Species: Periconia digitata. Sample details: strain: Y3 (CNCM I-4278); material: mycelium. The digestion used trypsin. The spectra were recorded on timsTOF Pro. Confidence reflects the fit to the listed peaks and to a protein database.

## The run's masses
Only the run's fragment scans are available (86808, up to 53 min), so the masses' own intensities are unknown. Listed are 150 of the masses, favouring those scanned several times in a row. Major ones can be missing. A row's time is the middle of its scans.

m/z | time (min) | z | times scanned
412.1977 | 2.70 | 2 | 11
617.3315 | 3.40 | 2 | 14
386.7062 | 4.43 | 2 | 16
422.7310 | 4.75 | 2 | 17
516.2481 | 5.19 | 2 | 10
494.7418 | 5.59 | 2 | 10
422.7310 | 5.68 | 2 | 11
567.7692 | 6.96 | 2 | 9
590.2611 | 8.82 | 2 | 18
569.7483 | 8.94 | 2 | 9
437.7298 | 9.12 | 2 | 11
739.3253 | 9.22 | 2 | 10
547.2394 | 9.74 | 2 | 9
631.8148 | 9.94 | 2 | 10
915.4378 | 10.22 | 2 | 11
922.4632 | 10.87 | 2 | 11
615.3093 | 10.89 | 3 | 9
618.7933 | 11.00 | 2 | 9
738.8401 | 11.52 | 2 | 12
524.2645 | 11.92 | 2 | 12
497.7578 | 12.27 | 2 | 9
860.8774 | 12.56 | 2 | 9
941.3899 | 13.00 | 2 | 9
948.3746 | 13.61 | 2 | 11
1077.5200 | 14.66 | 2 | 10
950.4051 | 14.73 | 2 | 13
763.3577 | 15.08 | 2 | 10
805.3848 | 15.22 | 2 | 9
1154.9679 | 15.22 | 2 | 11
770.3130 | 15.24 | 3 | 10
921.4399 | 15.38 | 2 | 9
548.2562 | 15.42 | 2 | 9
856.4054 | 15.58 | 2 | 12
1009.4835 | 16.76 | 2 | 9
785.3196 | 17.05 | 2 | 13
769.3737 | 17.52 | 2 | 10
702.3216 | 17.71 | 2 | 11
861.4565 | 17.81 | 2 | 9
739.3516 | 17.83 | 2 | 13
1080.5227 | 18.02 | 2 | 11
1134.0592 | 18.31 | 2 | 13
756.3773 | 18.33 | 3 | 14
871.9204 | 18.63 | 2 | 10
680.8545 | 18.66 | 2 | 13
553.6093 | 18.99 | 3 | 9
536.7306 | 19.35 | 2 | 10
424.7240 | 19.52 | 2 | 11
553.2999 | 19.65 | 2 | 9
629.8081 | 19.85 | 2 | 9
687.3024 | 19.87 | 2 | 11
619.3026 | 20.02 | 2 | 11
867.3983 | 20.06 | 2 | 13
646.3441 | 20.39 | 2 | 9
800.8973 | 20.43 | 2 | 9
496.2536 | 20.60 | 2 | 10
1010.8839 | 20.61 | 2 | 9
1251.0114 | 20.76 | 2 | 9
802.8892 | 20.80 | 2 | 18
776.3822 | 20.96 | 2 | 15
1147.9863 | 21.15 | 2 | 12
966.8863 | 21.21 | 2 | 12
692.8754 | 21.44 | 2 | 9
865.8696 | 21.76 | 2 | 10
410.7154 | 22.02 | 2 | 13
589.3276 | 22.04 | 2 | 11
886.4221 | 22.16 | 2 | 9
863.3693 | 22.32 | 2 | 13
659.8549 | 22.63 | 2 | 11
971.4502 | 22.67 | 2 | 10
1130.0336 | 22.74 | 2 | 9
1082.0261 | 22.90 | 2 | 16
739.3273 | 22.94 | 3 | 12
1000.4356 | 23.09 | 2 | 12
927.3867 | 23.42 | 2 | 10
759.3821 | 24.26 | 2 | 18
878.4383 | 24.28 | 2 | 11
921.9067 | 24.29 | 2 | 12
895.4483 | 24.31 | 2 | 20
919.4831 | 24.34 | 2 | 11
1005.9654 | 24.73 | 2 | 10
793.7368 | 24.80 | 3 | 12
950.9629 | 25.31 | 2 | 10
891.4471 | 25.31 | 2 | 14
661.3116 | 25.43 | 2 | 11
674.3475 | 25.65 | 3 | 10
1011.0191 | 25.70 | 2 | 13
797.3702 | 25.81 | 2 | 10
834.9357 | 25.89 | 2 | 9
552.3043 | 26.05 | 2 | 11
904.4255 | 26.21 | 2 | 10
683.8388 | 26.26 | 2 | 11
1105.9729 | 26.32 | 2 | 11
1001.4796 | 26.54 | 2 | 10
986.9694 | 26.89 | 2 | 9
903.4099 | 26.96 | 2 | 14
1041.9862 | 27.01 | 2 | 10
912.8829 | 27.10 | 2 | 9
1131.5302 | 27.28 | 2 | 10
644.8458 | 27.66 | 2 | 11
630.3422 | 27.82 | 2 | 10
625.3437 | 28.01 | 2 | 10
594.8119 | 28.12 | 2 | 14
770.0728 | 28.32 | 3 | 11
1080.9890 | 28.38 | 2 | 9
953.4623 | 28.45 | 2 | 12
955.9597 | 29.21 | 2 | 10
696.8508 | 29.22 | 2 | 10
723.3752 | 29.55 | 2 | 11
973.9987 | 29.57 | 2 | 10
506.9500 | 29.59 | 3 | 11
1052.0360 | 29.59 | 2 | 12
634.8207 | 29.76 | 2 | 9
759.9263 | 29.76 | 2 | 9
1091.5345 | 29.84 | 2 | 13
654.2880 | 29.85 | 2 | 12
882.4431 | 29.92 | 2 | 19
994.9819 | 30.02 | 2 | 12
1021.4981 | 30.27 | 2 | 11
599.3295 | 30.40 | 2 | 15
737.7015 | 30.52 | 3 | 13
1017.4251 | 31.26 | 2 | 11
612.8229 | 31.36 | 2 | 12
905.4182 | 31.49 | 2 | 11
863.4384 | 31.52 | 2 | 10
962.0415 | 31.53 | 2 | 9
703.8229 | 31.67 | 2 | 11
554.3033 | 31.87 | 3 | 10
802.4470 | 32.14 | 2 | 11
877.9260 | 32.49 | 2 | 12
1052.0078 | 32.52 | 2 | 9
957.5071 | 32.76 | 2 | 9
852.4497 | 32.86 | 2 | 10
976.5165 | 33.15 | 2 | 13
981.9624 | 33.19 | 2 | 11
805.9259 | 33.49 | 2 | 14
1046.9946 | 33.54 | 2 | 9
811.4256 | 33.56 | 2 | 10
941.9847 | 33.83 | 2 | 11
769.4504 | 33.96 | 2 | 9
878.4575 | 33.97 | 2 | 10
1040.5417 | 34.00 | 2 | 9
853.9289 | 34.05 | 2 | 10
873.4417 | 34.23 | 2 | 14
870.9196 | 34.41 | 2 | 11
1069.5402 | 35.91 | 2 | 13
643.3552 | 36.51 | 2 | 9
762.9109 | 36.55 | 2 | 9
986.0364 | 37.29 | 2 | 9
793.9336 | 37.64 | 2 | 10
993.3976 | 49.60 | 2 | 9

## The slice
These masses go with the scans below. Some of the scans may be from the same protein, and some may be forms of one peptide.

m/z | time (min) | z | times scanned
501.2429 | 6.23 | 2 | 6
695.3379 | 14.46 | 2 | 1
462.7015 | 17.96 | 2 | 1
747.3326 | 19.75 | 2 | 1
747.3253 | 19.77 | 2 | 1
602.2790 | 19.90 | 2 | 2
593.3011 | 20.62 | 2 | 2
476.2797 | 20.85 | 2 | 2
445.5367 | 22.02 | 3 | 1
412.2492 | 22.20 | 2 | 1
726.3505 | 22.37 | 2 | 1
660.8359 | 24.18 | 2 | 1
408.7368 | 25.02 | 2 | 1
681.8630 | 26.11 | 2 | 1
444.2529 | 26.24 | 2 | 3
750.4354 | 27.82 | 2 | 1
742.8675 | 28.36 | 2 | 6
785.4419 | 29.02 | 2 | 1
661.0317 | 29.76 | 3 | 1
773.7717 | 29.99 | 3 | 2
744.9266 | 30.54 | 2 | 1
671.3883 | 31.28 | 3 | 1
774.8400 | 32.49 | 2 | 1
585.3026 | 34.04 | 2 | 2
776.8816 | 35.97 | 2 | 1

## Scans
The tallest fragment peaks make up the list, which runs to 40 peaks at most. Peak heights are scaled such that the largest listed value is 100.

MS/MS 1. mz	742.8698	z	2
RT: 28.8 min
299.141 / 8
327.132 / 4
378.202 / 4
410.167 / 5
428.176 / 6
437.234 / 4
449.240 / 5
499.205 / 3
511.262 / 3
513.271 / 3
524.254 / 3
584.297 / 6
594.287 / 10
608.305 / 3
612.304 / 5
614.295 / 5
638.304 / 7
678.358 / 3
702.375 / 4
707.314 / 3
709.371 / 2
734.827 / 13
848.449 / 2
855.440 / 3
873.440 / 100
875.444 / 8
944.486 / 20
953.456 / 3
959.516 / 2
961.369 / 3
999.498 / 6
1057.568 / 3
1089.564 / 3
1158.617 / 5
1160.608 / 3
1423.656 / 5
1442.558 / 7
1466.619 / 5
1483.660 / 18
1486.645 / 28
Best match: YYTLAPPTGSVMGK
Probability correct: 90%
Close rivals: none in contention
Source protein: Uncharacterized protein (PDIGIT_LOCUS3179, A0A9W4XRJ7)
Ions assigned: y9 873.440; y10 944.486; b5-H2O 594.287; a2 299.141; b3 428.176; int YTLA 449.240; b3-H2O 410.167; y12 1158.617; b5 612.304; int YTL 378.202; b2 327.132; y9^2 437.234; y9-H2O 855.440; y11 1057.568

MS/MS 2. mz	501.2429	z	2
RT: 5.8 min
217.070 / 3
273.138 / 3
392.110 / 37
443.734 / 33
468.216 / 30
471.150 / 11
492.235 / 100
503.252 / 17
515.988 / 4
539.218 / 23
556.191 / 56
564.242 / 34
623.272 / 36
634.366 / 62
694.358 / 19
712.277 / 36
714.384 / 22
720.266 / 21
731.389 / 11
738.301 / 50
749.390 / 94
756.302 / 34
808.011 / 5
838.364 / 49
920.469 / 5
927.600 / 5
Best match: DHDTLSSVK
Probability correct: 95%
Close rivals: none in contention
Source protein: Deubiquitination-protection protein dph1 (PDIGIT_LOCUS12926, A0A9W4USX6)
Ions assigned: precursor-H2O^2 492.235; y7 749.390; y6 634.366; b7-H2O 738.301; b5-H2O 564.242; b7 756.302; y8^2 443.734; y7-H2O 731.389

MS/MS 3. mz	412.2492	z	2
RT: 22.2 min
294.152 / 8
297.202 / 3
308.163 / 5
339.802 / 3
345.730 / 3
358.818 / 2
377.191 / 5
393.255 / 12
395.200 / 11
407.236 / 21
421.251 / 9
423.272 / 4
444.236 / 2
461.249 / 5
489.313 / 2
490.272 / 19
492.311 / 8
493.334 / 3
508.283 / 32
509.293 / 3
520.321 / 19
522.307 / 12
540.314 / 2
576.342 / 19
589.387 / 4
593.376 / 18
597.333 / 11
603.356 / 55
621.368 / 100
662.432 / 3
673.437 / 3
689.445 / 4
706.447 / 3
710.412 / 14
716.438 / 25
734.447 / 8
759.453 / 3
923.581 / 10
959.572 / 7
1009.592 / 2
Best match: LLGHVTIA
Probability correct: 99%
Close rivals: none in contention
Source protein: Histone H2A (PDIGIT_LOCUS12072, A0A9W4UQ42)
Ions assigned: b6 621.368; b6-H2O 603.356; b7-H2O 716.438; int LGHV 407.236; b5 520.321; a6 593.376; y7 710.412; y5-H2O 522.307; y6 597.333; int GHVT 395.200; b4 421.251; int GHV 294.152; b7 734.447; y5 540.314

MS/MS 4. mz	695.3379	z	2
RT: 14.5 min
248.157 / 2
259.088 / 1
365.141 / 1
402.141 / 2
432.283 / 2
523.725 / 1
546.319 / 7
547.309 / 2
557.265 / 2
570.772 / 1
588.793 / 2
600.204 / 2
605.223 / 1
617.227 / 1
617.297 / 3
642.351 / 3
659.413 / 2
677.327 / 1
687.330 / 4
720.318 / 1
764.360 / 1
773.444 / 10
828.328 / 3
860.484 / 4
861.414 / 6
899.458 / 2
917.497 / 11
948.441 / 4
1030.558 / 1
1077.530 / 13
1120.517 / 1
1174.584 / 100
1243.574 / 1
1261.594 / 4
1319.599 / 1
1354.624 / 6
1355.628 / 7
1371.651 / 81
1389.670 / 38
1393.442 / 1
Best match: QSPC[Carbamidomethyl]GSNINALTK
Probability correct: 99%
Close rivals: none in contention
Source protein: Uncharacterized protein (PDIGIT_LOCUS3179, A0A9W4XRJ7)
Ions assigned: y11 1174.584; precursor 1389.670; y10 1077.530; y9 917.497; y7 773.444; y5 546.319; y12 1261.594; y8 860.484; y2 248.157; b6-NH3 600.204; y4 432.283; y6 659.413; int SPC[Carbamidomethyl]G 402.141; b12 1243.574; b6 617.227

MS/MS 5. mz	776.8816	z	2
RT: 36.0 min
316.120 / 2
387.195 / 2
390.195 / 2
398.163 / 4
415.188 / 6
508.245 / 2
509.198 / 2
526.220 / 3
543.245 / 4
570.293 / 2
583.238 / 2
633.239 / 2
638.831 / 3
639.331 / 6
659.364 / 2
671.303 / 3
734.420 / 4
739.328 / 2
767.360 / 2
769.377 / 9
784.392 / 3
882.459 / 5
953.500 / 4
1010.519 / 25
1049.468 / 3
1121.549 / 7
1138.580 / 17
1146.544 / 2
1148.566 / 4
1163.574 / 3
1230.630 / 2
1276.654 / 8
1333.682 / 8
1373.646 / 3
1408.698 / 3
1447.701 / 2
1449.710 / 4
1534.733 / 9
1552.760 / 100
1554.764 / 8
Best match: SGGNVQGAIEHLLGGGS
Probability correct: 99%
Close rivals: none in contention
Source protein: Deubiquitination-protection protein dph1 (PDIGIT_LOCUS12926, A0A9W4USX6)
Ions assigned: precursor 1552.760; y11 1010.519; y12 1138.580; y8 769.377; b13 1276.654; b14 1333.682; y12-NH3 1121.549; b5 415.188; y9 882.459; y10 953.500; b6 543.245; b5-NH3 398.163; b8 671.303; y15 1408.698; b12 1163.574; b13^2 638.831; b9 784.392; b15-NH3 1373.646; b6-NH3 526.220; b12-NH3 1146.544; y5 390.195; b4 316.120; a5 387.195; b7-NH3 583.238; b16 1447.701; b9-NH3 767.360

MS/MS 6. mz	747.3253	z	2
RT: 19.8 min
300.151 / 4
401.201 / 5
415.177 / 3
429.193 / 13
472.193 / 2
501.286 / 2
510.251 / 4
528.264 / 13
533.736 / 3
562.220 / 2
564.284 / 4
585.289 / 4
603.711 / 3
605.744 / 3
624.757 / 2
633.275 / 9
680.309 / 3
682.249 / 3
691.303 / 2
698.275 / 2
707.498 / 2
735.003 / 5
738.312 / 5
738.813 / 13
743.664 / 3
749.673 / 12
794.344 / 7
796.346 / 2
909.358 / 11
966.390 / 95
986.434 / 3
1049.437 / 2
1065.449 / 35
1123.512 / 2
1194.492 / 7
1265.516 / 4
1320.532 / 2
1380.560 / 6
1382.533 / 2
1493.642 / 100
Best match: IDAEVGDDDQNFR
Probability correct: 99%
Close rivals: none in contention
Source protein: Amino acid permease/ SLC12A domain-containing protein (PDIGIT_LOCUS825, A0A9W4U436)
Ions assigned: precursor 1493.642; y8 966.390; y9 1065.449; b4 429.193; b5 528.264; precursor-NH3^2 738.813; y7 909.358; y11^2 633.275; y6 794.344; y10 1194.492; y12 1380.560; a4 401.201; precursor-H2O^2 738.312; y11 1265.516; b6 585.289; b5-H2O 510.251; b3 300.151; y4 564.284; int DAEV 415.177; y11-NH3^2 624.757

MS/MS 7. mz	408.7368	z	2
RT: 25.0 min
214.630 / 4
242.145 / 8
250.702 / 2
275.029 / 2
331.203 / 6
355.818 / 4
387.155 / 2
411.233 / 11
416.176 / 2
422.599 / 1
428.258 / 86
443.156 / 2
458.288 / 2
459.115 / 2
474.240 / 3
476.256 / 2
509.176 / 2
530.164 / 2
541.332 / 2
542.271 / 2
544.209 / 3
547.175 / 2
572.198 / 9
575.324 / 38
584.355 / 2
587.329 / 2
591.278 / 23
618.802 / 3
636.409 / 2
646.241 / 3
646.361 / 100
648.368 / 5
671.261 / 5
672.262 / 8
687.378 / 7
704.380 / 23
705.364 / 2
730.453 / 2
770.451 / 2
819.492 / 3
Best match: GLAFPVGR
Probability correct: 98%
Close rivals: none in contention
Source protein: Histone H2A (PDIGIT_LOCUS12072, A0A9W4UQ42)
Ions assigned: y6 646.361; y4 428.258; y5 575.324; y4-NH3 411.233; y3 331.203

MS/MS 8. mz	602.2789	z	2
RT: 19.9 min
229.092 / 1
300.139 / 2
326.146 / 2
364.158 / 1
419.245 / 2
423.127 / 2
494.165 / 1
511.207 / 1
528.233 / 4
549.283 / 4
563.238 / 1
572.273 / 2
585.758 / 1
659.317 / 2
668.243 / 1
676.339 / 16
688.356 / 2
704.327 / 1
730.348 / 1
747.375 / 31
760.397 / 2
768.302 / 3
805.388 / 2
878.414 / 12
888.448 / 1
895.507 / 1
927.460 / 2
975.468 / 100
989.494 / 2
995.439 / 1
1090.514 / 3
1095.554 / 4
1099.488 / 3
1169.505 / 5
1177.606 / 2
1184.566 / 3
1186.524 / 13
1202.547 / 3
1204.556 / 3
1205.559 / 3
Best match: NNPMAQEMLR
Probability correct: 99%
Close rivals: none in contention
Source protein: Deubiquitination-protection protein dph1 (PDIGIT_LOCUS12926, A0A9W4USX6)
Ions assigned: y8 975.468; y6 747.375; y5 676.339; y7 878.414; b7-NH3 768.302; y5-NH3 659.317; y3 419.245; b3 326.146; b2 229.092; y6-NH3 730.348

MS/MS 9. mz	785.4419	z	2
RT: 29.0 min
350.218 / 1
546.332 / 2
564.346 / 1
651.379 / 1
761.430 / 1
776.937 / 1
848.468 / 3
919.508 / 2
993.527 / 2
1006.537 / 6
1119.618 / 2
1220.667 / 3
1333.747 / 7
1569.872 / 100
Best match: HVLTLSASTTIADLK
Probability correct: 99%
Close rivals: none in contention
Source protein: Deubiquitination-protection protein dph1 (PDIGIT_LOCUS12926, A0A9W4USX6)
Ions assigned: precursor 1569.872; y13 1333.747; y10 1006.537; y12 1220.667; y8 848.468; b10-H2O 993.527; y11 1119.618; y9 919.508; b5-H2O 546.332; b5 564.346; precursor-NH3^2 776.937; y7 761.430; b6 651.379; b3 350.218

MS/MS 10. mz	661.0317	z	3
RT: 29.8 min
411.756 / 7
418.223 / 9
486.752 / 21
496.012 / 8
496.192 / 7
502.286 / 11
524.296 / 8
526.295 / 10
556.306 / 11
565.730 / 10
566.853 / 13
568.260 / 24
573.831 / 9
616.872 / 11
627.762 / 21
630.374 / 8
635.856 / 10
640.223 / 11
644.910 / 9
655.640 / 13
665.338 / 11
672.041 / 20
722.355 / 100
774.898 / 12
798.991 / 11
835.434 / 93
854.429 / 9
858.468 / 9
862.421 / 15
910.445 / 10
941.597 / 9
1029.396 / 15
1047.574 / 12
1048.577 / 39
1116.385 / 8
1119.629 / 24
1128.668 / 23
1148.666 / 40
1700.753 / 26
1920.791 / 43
Best match: LLGHVTIAQGGVLPNIHQN
Probability correct: 60%
Close rivals: anything else, 40%
Source protein: Histone H2A (PDIGIT_LOCUS12072, A0A9W4UQ42), if the peptide is right
Ions assigned: y6 722.355; y7 835.434; b11 1047.574; y7^2 418.223; b12^2 573.831; b13^2 630.374; b11^2 524.296

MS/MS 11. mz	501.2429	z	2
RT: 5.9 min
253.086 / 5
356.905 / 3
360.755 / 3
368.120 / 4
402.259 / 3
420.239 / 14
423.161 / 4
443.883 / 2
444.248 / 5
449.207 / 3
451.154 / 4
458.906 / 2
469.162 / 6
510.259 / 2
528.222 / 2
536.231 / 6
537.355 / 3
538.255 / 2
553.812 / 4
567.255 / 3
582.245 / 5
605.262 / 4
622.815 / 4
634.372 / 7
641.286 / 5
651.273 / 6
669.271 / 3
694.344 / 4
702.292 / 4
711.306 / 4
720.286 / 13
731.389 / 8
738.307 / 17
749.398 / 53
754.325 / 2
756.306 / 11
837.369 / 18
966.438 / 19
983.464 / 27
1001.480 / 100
The same precursor as scan 2 and at about the same time. Recurring here: scan 2's b7, y6 and y7.
Best match: DHDTLSSVK
Probability correct: 99%
Close rivals: none in contention
Source protein: Deubiquitination-protection protein dph1 (PDIGIT_LOCUS12926, A0A9W4USX6)
Ions assigned: precursor 1001.480; y7 749.398; b8-H2O 837.369; b7-H2O 738.307; y4 420.239; b7 756.306; y7-H2O 731.389; y6 634.372; b6-H2O 651.273; b4 469.162; b5 582.245; a6 641.286; b2 253.086; b4-H2O 451.154; b3 368.120; b6 669.271

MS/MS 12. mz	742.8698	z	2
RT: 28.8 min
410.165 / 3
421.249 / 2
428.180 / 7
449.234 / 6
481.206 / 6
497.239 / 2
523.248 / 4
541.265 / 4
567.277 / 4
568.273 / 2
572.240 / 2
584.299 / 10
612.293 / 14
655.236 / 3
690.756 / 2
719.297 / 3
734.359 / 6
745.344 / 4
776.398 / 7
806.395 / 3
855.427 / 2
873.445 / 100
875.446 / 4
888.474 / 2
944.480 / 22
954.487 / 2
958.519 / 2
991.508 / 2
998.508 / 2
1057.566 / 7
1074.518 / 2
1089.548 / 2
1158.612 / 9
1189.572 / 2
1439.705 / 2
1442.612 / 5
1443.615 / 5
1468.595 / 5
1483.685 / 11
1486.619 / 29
Same precursor as scan 1 and at about the same time. Shared peaks include that scan's b3, b5, y9, y10, y11 and y12.
Best match: YYTLAPPTGSVMGK
Probability correct: 90%
Close rivals: none in contention
Source protein: Uncharacterized protein (PDIGIT_LOCUS3179, A0A9W4XRJ7)
Ions assigned: y9 873.445; y10 944.480; b5 612.293; y12 1158.612; y11 1057.566; y8 776.398; b3 428.180; int YTLA 449.234; precursor-NH3^2 734.359; b4-H2O 523.248; b4 541.265; b3-H2O 410.165; b7 806.395; y9-H2O 855.427

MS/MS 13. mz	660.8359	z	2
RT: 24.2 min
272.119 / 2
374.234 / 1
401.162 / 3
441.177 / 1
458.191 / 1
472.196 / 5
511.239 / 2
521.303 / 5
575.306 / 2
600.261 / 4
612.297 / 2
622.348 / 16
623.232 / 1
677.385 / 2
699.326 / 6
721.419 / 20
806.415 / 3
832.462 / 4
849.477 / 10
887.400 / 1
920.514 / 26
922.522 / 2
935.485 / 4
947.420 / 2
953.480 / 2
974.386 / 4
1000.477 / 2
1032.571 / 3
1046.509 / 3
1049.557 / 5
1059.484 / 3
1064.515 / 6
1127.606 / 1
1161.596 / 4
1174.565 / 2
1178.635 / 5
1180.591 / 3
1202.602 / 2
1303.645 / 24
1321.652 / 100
Best match: AAEEAQVTFNIK
Probability correct: 99%
Close rivals: none in contention
Source protein: Deubiquitination-protection protein dph1 (PDIGIT_LOCUS12926, A0A9W4USX6)
Ions assigned: y8 920.514; y6 721.419; y5 622.348; y7 849.477; b7 699.326; y9 1049.557; y4 521.303; b5 472.196; y7-NH3 832.462; b6 600.261; b4 401.162; b3 272.119; b11 1174.565; y3 374.234

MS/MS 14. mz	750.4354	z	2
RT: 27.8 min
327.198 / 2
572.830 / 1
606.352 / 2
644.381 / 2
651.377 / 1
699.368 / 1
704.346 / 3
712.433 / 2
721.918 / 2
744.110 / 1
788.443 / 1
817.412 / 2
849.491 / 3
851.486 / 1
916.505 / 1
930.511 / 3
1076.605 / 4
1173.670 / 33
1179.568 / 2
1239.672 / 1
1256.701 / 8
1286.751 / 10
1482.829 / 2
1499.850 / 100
Best match: GGVLPNIHQNLLPK
Probability correct: 99%
Close rivals: none in contention
Source protein: Histone H2A (PDIGIT_LOCUS12072, A0A9W4UQ42)
Ions assigned: y10 1173.670; y11 1286.751; b12 1256.701; y9 1076.605; y7 849.491; int PNIHQN 704.346; y13^2 721.918; b4 327.198; y6 712.433; b12-NH3 1239.672; b7 651.377; b9 916.505; b8 788.443

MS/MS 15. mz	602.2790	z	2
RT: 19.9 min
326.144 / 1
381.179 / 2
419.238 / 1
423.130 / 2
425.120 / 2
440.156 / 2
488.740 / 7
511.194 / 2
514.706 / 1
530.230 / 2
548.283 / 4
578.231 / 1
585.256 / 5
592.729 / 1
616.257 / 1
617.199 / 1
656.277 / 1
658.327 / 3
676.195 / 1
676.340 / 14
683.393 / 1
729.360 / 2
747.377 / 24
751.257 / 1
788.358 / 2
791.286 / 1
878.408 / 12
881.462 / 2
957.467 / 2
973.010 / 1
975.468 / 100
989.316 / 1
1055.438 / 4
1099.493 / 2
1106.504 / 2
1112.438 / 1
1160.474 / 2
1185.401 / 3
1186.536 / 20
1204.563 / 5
The same precursor as scan 8 and at about the same time. The peaks in common include scan 8's b3, y3, y5, y6, y7 and y8.
Best match: NNPMAQEMLR
Probability correct: 99%
Close rivals: none in contention
Source protein: Deubiquitination-protection protein dph1 (PDIGIT_LOCUS12926, A0A9W4USX6)
Ions assigned: y8 975.468; y6 747.377; y5 676.340; y7 878.408; y4 548.283; y5-H2O 658.327; y6-H2O 729.360; b4-NH3 440.156; b5-NH3 511.194; b3 326.144; b6 656.277; y3 419.238

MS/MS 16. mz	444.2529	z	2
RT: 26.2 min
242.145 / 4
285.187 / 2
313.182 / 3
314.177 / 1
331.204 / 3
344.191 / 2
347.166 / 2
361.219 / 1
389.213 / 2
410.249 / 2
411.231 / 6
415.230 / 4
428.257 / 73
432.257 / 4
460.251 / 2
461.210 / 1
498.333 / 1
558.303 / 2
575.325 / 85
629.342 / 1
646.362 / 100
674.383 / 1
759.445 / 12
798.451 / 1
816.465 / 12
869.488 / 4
Compared with scan 7, this peptide measures about 71.03 Da heavier. Shared peaks include that scan's y3, y4, y5 and y6.
Best match: AGLAFPVGR
Probability correct: 99%
Close rivals: none in contention
Source protein: Histone H2A (PDIGIT_LOCUS12072, A0A9W4UQ42)
Ions assigned: y6 646.362; y5 575.325; y4 428.257; y7 759.445; y8 816.465; y4-NH3 411.231; a5 432.257; int AFPV 415.230; b3 242.145; b4 313.182; y3 331.204; a4 285.187; y5-NH3 558.303; int FPV 344.191; b5 460.251; y4-H2O 410.249; int GLAF 389.213; y3-NH3 314.177

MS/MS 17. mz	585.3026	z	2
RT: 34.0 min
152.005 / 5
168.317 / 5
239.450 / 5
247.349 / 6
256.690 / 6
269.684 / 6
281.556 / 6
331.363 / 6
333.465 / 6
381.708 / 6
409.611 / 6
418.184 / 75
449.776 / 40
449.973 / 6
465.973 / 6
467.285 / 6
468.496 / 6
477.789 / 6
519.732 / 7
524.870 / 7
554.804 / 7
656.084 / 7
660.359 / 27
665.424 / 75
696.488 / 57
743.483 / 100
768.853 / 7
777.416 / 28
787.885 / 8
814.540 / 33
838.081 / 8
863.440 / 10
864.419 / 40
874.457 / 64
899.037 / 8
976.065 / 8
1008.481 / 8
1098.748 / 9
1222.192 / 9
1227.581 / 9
Best match: unknown

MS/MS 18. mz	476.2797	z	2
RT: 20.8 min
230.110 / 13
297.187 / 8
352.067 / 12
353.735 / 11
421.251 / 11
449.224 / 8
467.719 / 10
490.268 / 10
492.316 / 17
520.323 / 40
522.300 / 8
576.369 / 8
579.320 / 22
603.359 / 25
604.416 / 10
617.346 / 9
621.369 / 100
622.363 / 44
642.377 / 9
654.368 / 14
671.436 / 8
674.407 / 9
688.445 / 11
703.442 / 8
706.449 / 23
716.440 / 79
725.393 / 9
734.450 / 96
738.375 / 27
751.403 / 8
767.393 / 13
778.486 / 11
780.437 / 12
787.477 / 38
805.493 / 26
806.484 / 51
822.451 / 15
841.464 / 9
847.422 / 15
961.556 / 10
Compared with scan 3, this peptide measures about 128.06 Da heavier. Recurring here: scan 3's b4, b5, b6 and b7. Shifted by that mass: scan 3's y6 to 725.393 (y7 here).
Best match: LLGHVTIAQ
Probability correct: 99%
Close rivals: none in contention
Source protein: Histone H2A (PDIGIT_LOCUS12072, A0A9W4UQ42)
Ions assigned: b6 621.369; b7 734.450; b7-H2O 716.440; b5 520.323; b8-H2O 787.477; b8 805.493; b6-H2O 603.359; b4 421.251; y7 725.393

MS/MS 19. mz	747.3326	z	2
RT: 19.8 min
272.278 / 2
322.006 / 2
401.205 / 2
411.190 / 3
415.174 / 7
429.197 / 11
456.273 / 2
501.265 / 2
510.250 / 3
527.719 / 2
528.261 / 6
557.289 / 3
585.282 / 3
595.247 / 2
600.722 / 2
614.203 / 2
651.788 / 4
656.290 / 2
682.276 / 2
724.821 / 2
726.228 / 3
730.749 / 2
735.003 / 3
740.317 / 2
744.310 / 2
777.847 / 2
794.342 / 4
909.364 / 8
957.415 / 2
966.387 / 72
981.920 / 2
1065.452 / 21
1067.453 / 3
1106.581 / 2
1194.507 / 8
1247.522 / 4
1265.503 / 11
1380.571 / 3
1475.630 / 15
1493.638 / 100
The same precursor as scan 6 and at about the same time. Shared peaks include that scan's b5, b6, y6, y7, y8, y9, y10 and y12.
Best match: IDAEVGDDDQNFR
Probability correct: 90%
Close rivals: none in contention
Source protein: Amino acid permease/ SLC12A domain-containing protein (PDIGIT_LOCUS825, A0A9W4U436)
Ions assigned: precursor 1493.638; y8 966.387; y9 1065.452; b4 429.197; y7 909.364; y10 1194.507; b5 528.261; y6 794.342; y11-H2O 1247.522; b6 585.282; b4-H2O 411.190; b5-H2O 510.250; y12 1380.571; a6 557.289; y12-NH3^2 682.276

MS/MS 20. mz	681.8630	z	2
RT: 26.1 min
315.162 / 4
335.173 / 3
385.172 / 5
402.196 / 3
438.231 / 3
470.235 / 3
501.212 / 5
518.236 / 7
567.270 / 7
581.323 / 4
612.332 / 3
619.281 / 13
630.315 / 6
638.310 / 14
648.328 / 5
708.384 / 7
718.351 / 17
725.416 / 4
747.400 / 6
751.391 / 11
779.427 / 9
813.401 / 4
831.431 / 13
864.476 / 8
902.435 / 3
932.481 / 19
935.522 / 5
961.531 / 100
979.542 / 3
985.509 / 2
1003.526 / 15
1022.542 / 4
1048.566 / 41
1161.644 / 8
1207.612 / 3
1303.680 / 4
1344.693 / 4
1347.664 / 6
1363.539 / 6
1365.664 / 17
Best match: SNISPLIAEQYK
Probability correct: 99%
Close rivals: none in contention
Source protein: Uncharacterized protein (PDIGIT_LOCUS3179, A0A9W4XRJ7)
Ions assigned: y8 961.531; y9 1048.566; y5 638.310; y6 751.391; b8-NH3 779.427; y7 864.476; y10 1161.644; y4 567.270; b7-NH3 708.384; b4-NH3 385.172; b7 725.416; b3 315.162; y10^2 581.323; b4 402.196; y3 438.231; b6 612.332

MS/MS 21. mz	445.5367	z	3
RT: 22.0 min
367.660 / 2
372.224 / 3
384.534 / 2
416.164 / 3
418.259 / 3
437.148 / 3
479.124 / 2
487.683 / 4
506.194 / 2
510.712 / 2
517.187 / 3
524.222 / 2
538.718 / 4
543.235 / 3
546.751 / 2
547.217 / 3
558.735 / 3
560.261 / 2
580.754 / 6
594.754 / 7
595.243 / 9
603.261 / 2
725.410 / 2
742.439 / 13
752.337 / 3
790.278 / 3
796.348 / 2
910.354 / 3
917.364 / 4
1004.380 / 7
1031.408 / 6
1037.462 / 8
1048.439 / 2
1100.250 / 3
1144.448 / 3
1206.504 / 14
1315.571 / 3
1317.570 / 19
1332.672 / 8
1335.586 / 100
Best match: no reliable match

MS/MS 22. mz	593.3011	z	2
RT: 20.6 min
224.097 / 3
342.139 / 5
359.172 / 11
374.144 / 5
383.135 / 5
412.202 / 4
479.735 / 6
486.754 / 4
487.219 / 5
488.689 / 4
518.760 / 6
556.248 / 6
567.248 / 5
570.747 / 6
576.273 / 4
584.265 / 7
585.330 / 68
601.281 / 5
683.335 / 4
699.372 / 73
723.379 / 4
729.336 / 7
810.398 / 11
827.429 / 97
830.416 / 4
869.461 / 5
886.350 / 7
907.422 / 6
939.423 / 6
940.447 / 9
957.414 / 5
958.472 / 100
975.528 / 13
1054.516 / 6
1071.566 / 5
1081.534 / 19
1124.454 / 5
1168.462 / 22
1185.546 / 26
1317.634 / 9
Best match: NLMQNPEALR
Probability correct: 99%
Close rivals: none in contention
Source protein: Deubiquitination-protection protein dph1 (PDIGIT_LOCUS12926, A0A9W4USX6)
Ions assigned: y8 958.472; y7 827.429; y6 699.372; y5 585.330; y7-NH3 810.398; b3 359.172; y8-H2O 940.447; y9-NH3 1054.516; y8^2 479.735; y9 1071.566; int MQN 374.144

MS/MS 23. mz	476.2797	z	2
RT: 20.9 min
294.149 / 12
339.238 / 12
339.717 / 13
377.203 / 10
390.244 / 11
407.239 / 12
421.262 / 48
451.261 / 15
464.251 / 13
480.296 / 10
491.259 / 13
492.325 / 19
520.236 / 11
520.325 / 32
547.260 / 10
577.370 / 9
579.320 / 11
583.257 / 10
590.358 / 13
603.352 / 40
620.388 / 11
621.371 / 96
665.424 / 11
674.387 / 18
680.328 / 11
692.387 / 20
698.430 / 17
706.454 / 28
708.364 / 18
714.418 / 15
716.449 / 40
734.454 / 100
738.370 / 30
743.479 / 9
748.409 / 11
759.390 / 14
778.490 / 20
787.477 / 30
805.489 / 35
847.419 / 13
Same precursor as scan 18 and at about the same time. Recurring here: scan 18's b4, b5, b6, b7 and b8.
Best match: LLGHVTIAQ
Probability correct: 95%
Close rivals: none in contention
Source protein: Histone H2A (PDIGIT_LOCUS12072, A0A9W4UQ42)
Ions assigned: b7 734.454; b6 621.371; b4 421.262; b7-H2O 716.449; b6-H2O 603.352; b8 805.489; b5 520.325; b8-H2O 787.477; a5 492.325; y7-NH3 708.364; int LGHV 407.239

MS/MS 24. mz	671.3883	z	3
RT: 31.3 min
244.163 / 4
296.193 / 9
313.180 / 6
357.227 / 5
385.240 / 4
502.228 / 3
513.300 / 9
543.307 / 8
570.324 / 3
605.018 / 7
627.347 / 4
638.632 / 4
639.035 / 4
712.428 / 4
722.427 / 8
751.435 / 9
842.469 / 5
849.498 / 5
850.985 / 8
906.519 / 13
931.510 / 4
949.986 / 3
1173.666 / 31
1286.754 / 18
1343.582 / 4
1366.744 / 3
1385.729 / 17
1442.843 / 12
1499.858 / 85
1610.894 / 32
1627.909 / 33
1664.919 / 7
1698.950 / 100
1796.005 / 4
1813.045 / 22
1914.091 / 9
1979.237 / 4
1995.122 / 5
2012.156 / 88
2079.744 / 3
Against scan 14, the neutral mass is about 512.29 Da heavier. Shared peaks include scan 14's y6, y7, y10 and y11.
Best match: VTIAQGGVLPNIHQNLLPK
Probability correct: 99%
Close rivals: none in contention
Source protein: Histone H2A (PDIGIT_LOCUS12072, A0A9W4UQ42)
Ions assigned: y16 1698.950; precursor 2012.156; y14 1499.858; y15 1627.909; y15-NH3 1610.894; y10 1173.666; y11 1286.754; y17^2 906.519; y13 1442.843; b3-H2O 296.193; b5 513.300; y7 849.498; y2 244.163; b4 385.240; b7 627.347; y6 712.428; b6 570.324

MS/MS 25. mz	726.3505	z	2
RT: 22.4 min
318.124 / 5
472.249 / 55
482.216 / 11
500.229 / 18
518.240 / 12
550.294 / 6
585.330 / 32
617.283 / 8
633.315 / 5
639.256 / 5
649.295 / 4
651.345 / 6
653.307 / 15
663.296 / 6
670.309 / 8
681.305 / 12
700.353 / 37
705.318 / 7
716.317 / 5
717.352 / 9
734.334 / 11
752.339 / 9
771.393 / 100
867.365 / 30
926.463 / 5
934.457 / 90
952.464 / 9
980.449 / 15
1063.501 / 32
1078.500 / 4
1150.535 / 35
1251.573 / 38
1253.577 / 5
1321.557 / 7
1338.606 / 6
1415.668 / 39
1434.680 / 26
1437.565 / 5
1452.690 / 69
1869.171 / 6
Best match: LSTSEYADIPAER
Probability correct: 99%
Close rivals: none in contention
Source protein: Deubiquitination-protection protein dph1 (PDIGIT_LOCUS12926, A0A9W4USX6)
Ions assigned: y7 771.393; y8 934.457; y4 472.249; y11 1251.573; y6 700.353; y10 1150.535; y5 585.330; y9 1063.501; b8 867.365; b5-H2O 500.229; a6 653.307; b9 980.449; b5 518.240; b6 681.305; b7-H2O 734.334; b7 752.339; y11-H2O^2 617.283; y12 1338.606; b6-H2O 663.296; int TSE 318.124

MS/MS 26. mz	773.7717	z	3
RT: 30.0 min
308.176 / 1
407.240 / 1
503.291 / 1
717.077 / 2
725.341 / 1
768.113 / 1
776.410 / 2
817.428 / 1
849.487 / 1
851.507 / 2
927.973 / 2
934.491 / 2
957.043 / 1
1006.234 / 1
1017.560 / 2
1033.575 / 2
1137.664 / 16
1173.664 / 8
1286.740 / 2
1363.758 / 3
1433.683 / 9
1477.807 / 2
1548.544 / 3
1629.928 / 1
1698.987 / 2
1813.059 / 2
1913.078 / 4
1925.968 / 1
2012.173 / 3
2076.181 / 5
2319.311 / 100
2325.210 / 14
Compared with scan 24, the neutral mass is about 307.15 Da heavier. Recurring here: scan 24's y7, y10 and y11.
Best match: LGHVTIAQGGVLPNIHQNLLPK
Probability correct: 90%
Close rivals: none in contention
Source protein: Histone H2A (PDIGIT_LOCUS12072, A0A9W4UQ42)
Ions assigned: precursor 2319.311; y10 1173.664; b20 2076.181; y18 1913.078; y19 2012.173; y20^3 717.077; b11 1033.575; y11 1286.740; y16 1698.987; precursor-NH3^3 768.113; y18^2 957.043; b4 407.240; b3 308.176; y7 849.487

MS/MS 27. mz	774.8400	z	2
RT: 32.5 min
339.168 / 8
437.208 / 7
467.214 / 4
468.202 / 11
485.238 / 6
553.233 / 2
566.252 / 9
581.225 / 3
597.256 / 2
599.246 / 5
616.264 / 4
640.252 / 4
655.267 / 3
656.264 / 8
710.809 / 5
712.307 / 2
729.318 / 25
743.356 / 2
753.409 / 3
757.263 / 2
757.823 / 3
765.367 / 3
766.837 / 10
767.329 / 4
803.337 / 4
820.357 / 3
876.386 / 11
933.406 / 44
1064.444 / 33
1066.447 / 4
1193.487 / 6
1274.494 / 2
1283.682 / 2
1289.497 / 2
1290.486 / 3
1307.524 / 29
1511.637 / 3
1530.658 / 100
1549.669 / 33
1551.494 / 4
Best match: QLNEMGFYEFDR
Probability correct: 99%
Close rivals: none in contention
Source protein: Deubiquitination-protection protein dph1 (PDIGIT_LOCUS12926, A0A9W4USX6)
Ions assigned: y7 933.406; y8 1064.444; y10 1307.524; y5 729.318; b4-NH3 468.202; y6 876.386; y4 566.252; b3-NH3 339.168; b6-NH3 656.264; y3 437.208; y9 1193.487; b4 485.238; b5-NH3 599.246; y11^2 710.809; b5 616.264; b7-NH3 803.337; y7^2 467.214; b7 820.357; y10-NH3 1290.486; y9^2 597.256; y10-H2O 1289.497

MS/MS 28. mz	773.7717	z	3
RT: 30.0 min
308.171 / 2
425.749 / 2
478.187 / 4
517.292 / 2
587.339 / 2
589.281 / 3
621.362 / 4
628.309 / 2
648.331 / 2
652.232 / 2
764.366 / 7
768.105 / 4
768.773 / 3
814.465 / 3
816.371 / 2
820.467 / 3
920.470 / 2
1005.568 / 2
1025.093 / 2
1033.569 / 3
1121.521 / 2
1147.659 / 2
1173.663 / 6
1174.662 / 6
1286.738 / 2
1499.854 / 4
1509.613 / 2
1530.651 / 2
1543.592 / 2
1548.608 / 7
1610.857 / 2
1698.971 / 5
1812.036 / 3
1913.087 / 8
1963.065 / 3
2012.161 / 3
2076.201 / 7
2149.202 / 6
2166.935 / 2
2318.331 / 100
The same precursor as scan 26 and at about the same time. The peaks in common include scan 26's b3, b11, b20, y10, y11, y16, y18 and y19.
Best match: LGHVTIAQGGVLPNIHQNLLPK
Probability correct: 99%
Close rivals: none in contention
Source protein: Histone H2A (PDIGIT_LOCUS12072, A0A9W4UQ42)
Ions assigned: y18 1913.087; b20 2076.201; y20 2149.202; y10+i 1174.662; y10 1173.663; y16 1698.971; y14 1499.854; precursor-NH3^3 768.105; b6 621.362; b8 820.467; b11 1033.569; y15^2 814.465; y19 2012.161; b19 1963.065; y17 1812.036; y10^2 587.339; b3 308.171; b11^2 517.292; y11 1286.738

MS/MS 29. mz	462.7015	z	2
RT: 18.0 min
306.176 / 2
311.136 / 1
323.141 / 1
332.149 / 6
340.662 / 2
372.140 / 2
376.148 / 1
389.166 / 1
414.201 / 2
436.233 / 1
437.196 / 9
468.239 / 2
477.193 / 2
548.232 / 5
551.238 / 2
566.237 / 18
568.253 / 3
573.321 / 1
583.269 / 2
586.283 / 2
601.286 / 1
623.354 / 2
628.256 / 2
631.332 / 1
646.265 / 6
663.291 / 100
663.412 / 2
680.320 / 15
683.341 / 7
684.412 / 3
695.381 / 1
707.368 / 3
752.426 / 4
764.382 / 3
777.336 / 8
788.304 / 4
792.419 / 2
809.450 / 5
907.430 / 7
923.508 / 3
Best match: FNPEMMR
Probability correct: 98%
Close rivals: none in contention
Source protein: Deubiquitination-protection protein dph1 (PDIGIT_LOCUS12926, A0A9W4USX6)
Ions assigned: y5 663.291; y4 566.237; y3 437.196; y6 777.336; y5^2 332.149; y5-NH3 646.265; y4-H2O 548.232; y6^2 389.166; y5-H2O^2 323.141

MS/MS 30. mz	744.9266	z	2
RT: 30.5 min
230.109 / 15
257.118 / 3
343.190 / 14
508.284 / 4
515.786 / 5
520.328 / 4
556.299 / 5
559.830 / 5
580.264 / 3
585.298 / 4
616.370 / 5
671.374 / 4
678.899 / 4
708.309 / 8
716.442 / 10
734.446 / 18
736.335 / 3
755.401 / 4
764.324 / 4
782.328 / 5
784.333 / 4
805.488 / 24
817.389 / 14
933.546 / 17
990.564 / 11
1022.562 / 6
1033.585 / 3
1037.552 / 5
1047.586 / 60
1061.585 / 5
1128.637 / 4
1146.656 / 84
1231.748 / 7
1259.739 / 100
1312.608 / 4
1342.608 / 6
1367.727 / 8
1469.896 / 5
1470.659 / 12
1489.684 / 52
Best match: LLGHVTIAQGGVLPN
Probability correct: 99%
Close rivals: none in contention
Source protein: Histone H2A (PDIGIT_LOCUS12072, A0A9W4UQ42)
Ions assigned: b13 1259.739; b12 1146.656; b11 1047.586; b8 805.488; b7 734.446; b9 933.546; y2 230.109; b10 990.564; b7-H2O 716.442; a13 1231.748; b11-NH3^2 515.786; y6 556.299; b14^2 678.899; y8 755.401; b12-H2O 1128.637

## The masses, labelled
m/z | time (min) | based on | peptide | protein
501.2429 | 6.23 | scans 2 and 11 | DHDTLSSVK | Deubiquitination-protection protein dph1 (A0A9W4USX6)
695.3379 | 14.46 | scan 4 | QSPC[Carbamidomethyl]GSNINALTK | Uncharacterized protein (A0A9W4XRJ7)
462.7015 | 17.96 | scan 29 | FNPEMMR | Deubiquitination-protection protein dph1 (A0A9W4USX6)
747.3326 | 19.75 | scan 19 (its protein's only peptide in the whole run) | IDAEVGDDDQNFR | Amino acid permease/ SLC12A domain-containing protein (A0A9W4U436) (rests on one peptide)
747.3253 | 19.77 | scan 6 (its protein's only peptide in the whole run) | IDAEVGDDDQNFR | Amino acid permease/ SLC12A domain-containing protein (A0A9W4U436) (rests on one peptide)
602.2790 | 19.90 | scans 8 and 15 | NNPMAQEMLR | Deubiquitination-protection protein dph1 (A0A9W4USX6)
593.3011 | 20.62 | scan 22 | NLMQNPEALR | Deubiquitination-protection protein dph1 (A0A9W4USX6)
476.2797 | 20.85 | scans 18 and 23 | LLGHVTIAQ | Histone H2A (A0A9W4UQ42)
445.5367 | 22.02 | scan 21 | unknown | -
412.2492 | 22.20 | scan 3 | LLGHVTIA | Histone H2A (A0A9W4UQ42)
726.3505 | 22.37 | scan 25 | LSTSEYADIPAER | Deubiquitination-protection protein dph1 (A0A9W4USX6)
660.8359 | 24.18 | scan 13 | AAEEAQVTFNIK | Deubiquitination-protection protein dph1 (A0A9W4USX6)
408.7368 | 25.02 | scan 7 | GLAFPVGR | Histone H2A (A0A9W4UQ42)
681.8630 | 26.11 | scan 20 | SNISPLIAEQYK | Uncharacterized protein (A0A9W4XRJ7)
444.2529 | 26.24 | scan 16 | AGLAFPVGR | Histone H2A (A0A9W4UQ42)
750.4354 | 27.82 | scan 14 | GGVLPNIHQNLLPK | Histone H2A (A0A9W4UQ42)
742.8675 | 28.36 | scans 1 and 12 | YYTLAPPTGSVMGK | Uncharacterized protein (A0A9W4XRJ7)
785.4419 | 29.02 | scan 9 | HVLTLSASTTIADLK | Deubiquitination-protection protein dph1 (A0A9W4USX6)
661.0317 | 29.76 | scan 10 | LLGHVTIAQGGVLPNIHQN (uncertain) | Histone H2A (A0A9W4UQ42), if the peptide is right
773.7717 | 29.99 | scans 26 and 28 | LGHVTIAQGGVLPNIHQNLLPK | Histone H2A (A0A9W4UQ42)
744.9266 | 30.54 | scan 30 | LLGHVTIAQGGVLPN | Histone H2A (A0A9W4UQ42)
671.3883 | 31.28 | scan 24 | VTIAQGGVLPNIHQNLLPK | Histone H2A (A0A9W4UQ42)
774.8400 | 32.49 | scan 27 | QLNEMGFYEFDR | Deubiquitination-protection protein dph1 (A0A9W4USX6)
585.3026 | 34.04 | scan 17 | unknown | -
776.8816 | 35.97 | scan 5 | SGGNVQGAIEHLLGGGS | Deubiquitination-protection protein dph1 (A0A9W4USX6)

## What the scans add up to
- Scans 1, 4, 12 and 20: 3 peptides of Uncharacterized protein (PDIGIT_LOCUS3179, A0A9W4XRJ7). These scans cover residues 202-213, 291-304 and 467-479 of its 622 residues.
- Scans 2, 5, 8, 9, 11, 13, 15, 22, 25, 27 and 29: 9 peptides of Deubiquitination-protection protein dph1 (PDIGIT_LOCUS12926, A0A9W4USX6). These scans cover residues 8-19, 26-40, 43-55, 67-75, 195-204, 213-219, 355-364, 431-442 and 450-466 of its 466 residues.
- Scans 3, 7, 14, 16, 18, 23, 24, 26, 28 and 30: 8 peptides of Histone H2A (PDIGIT_LOCUS12072, A0A9W4UQ42). These scans cover residues 24-32 and 99-121 of its 135 residues. Scan 10 may belong here too.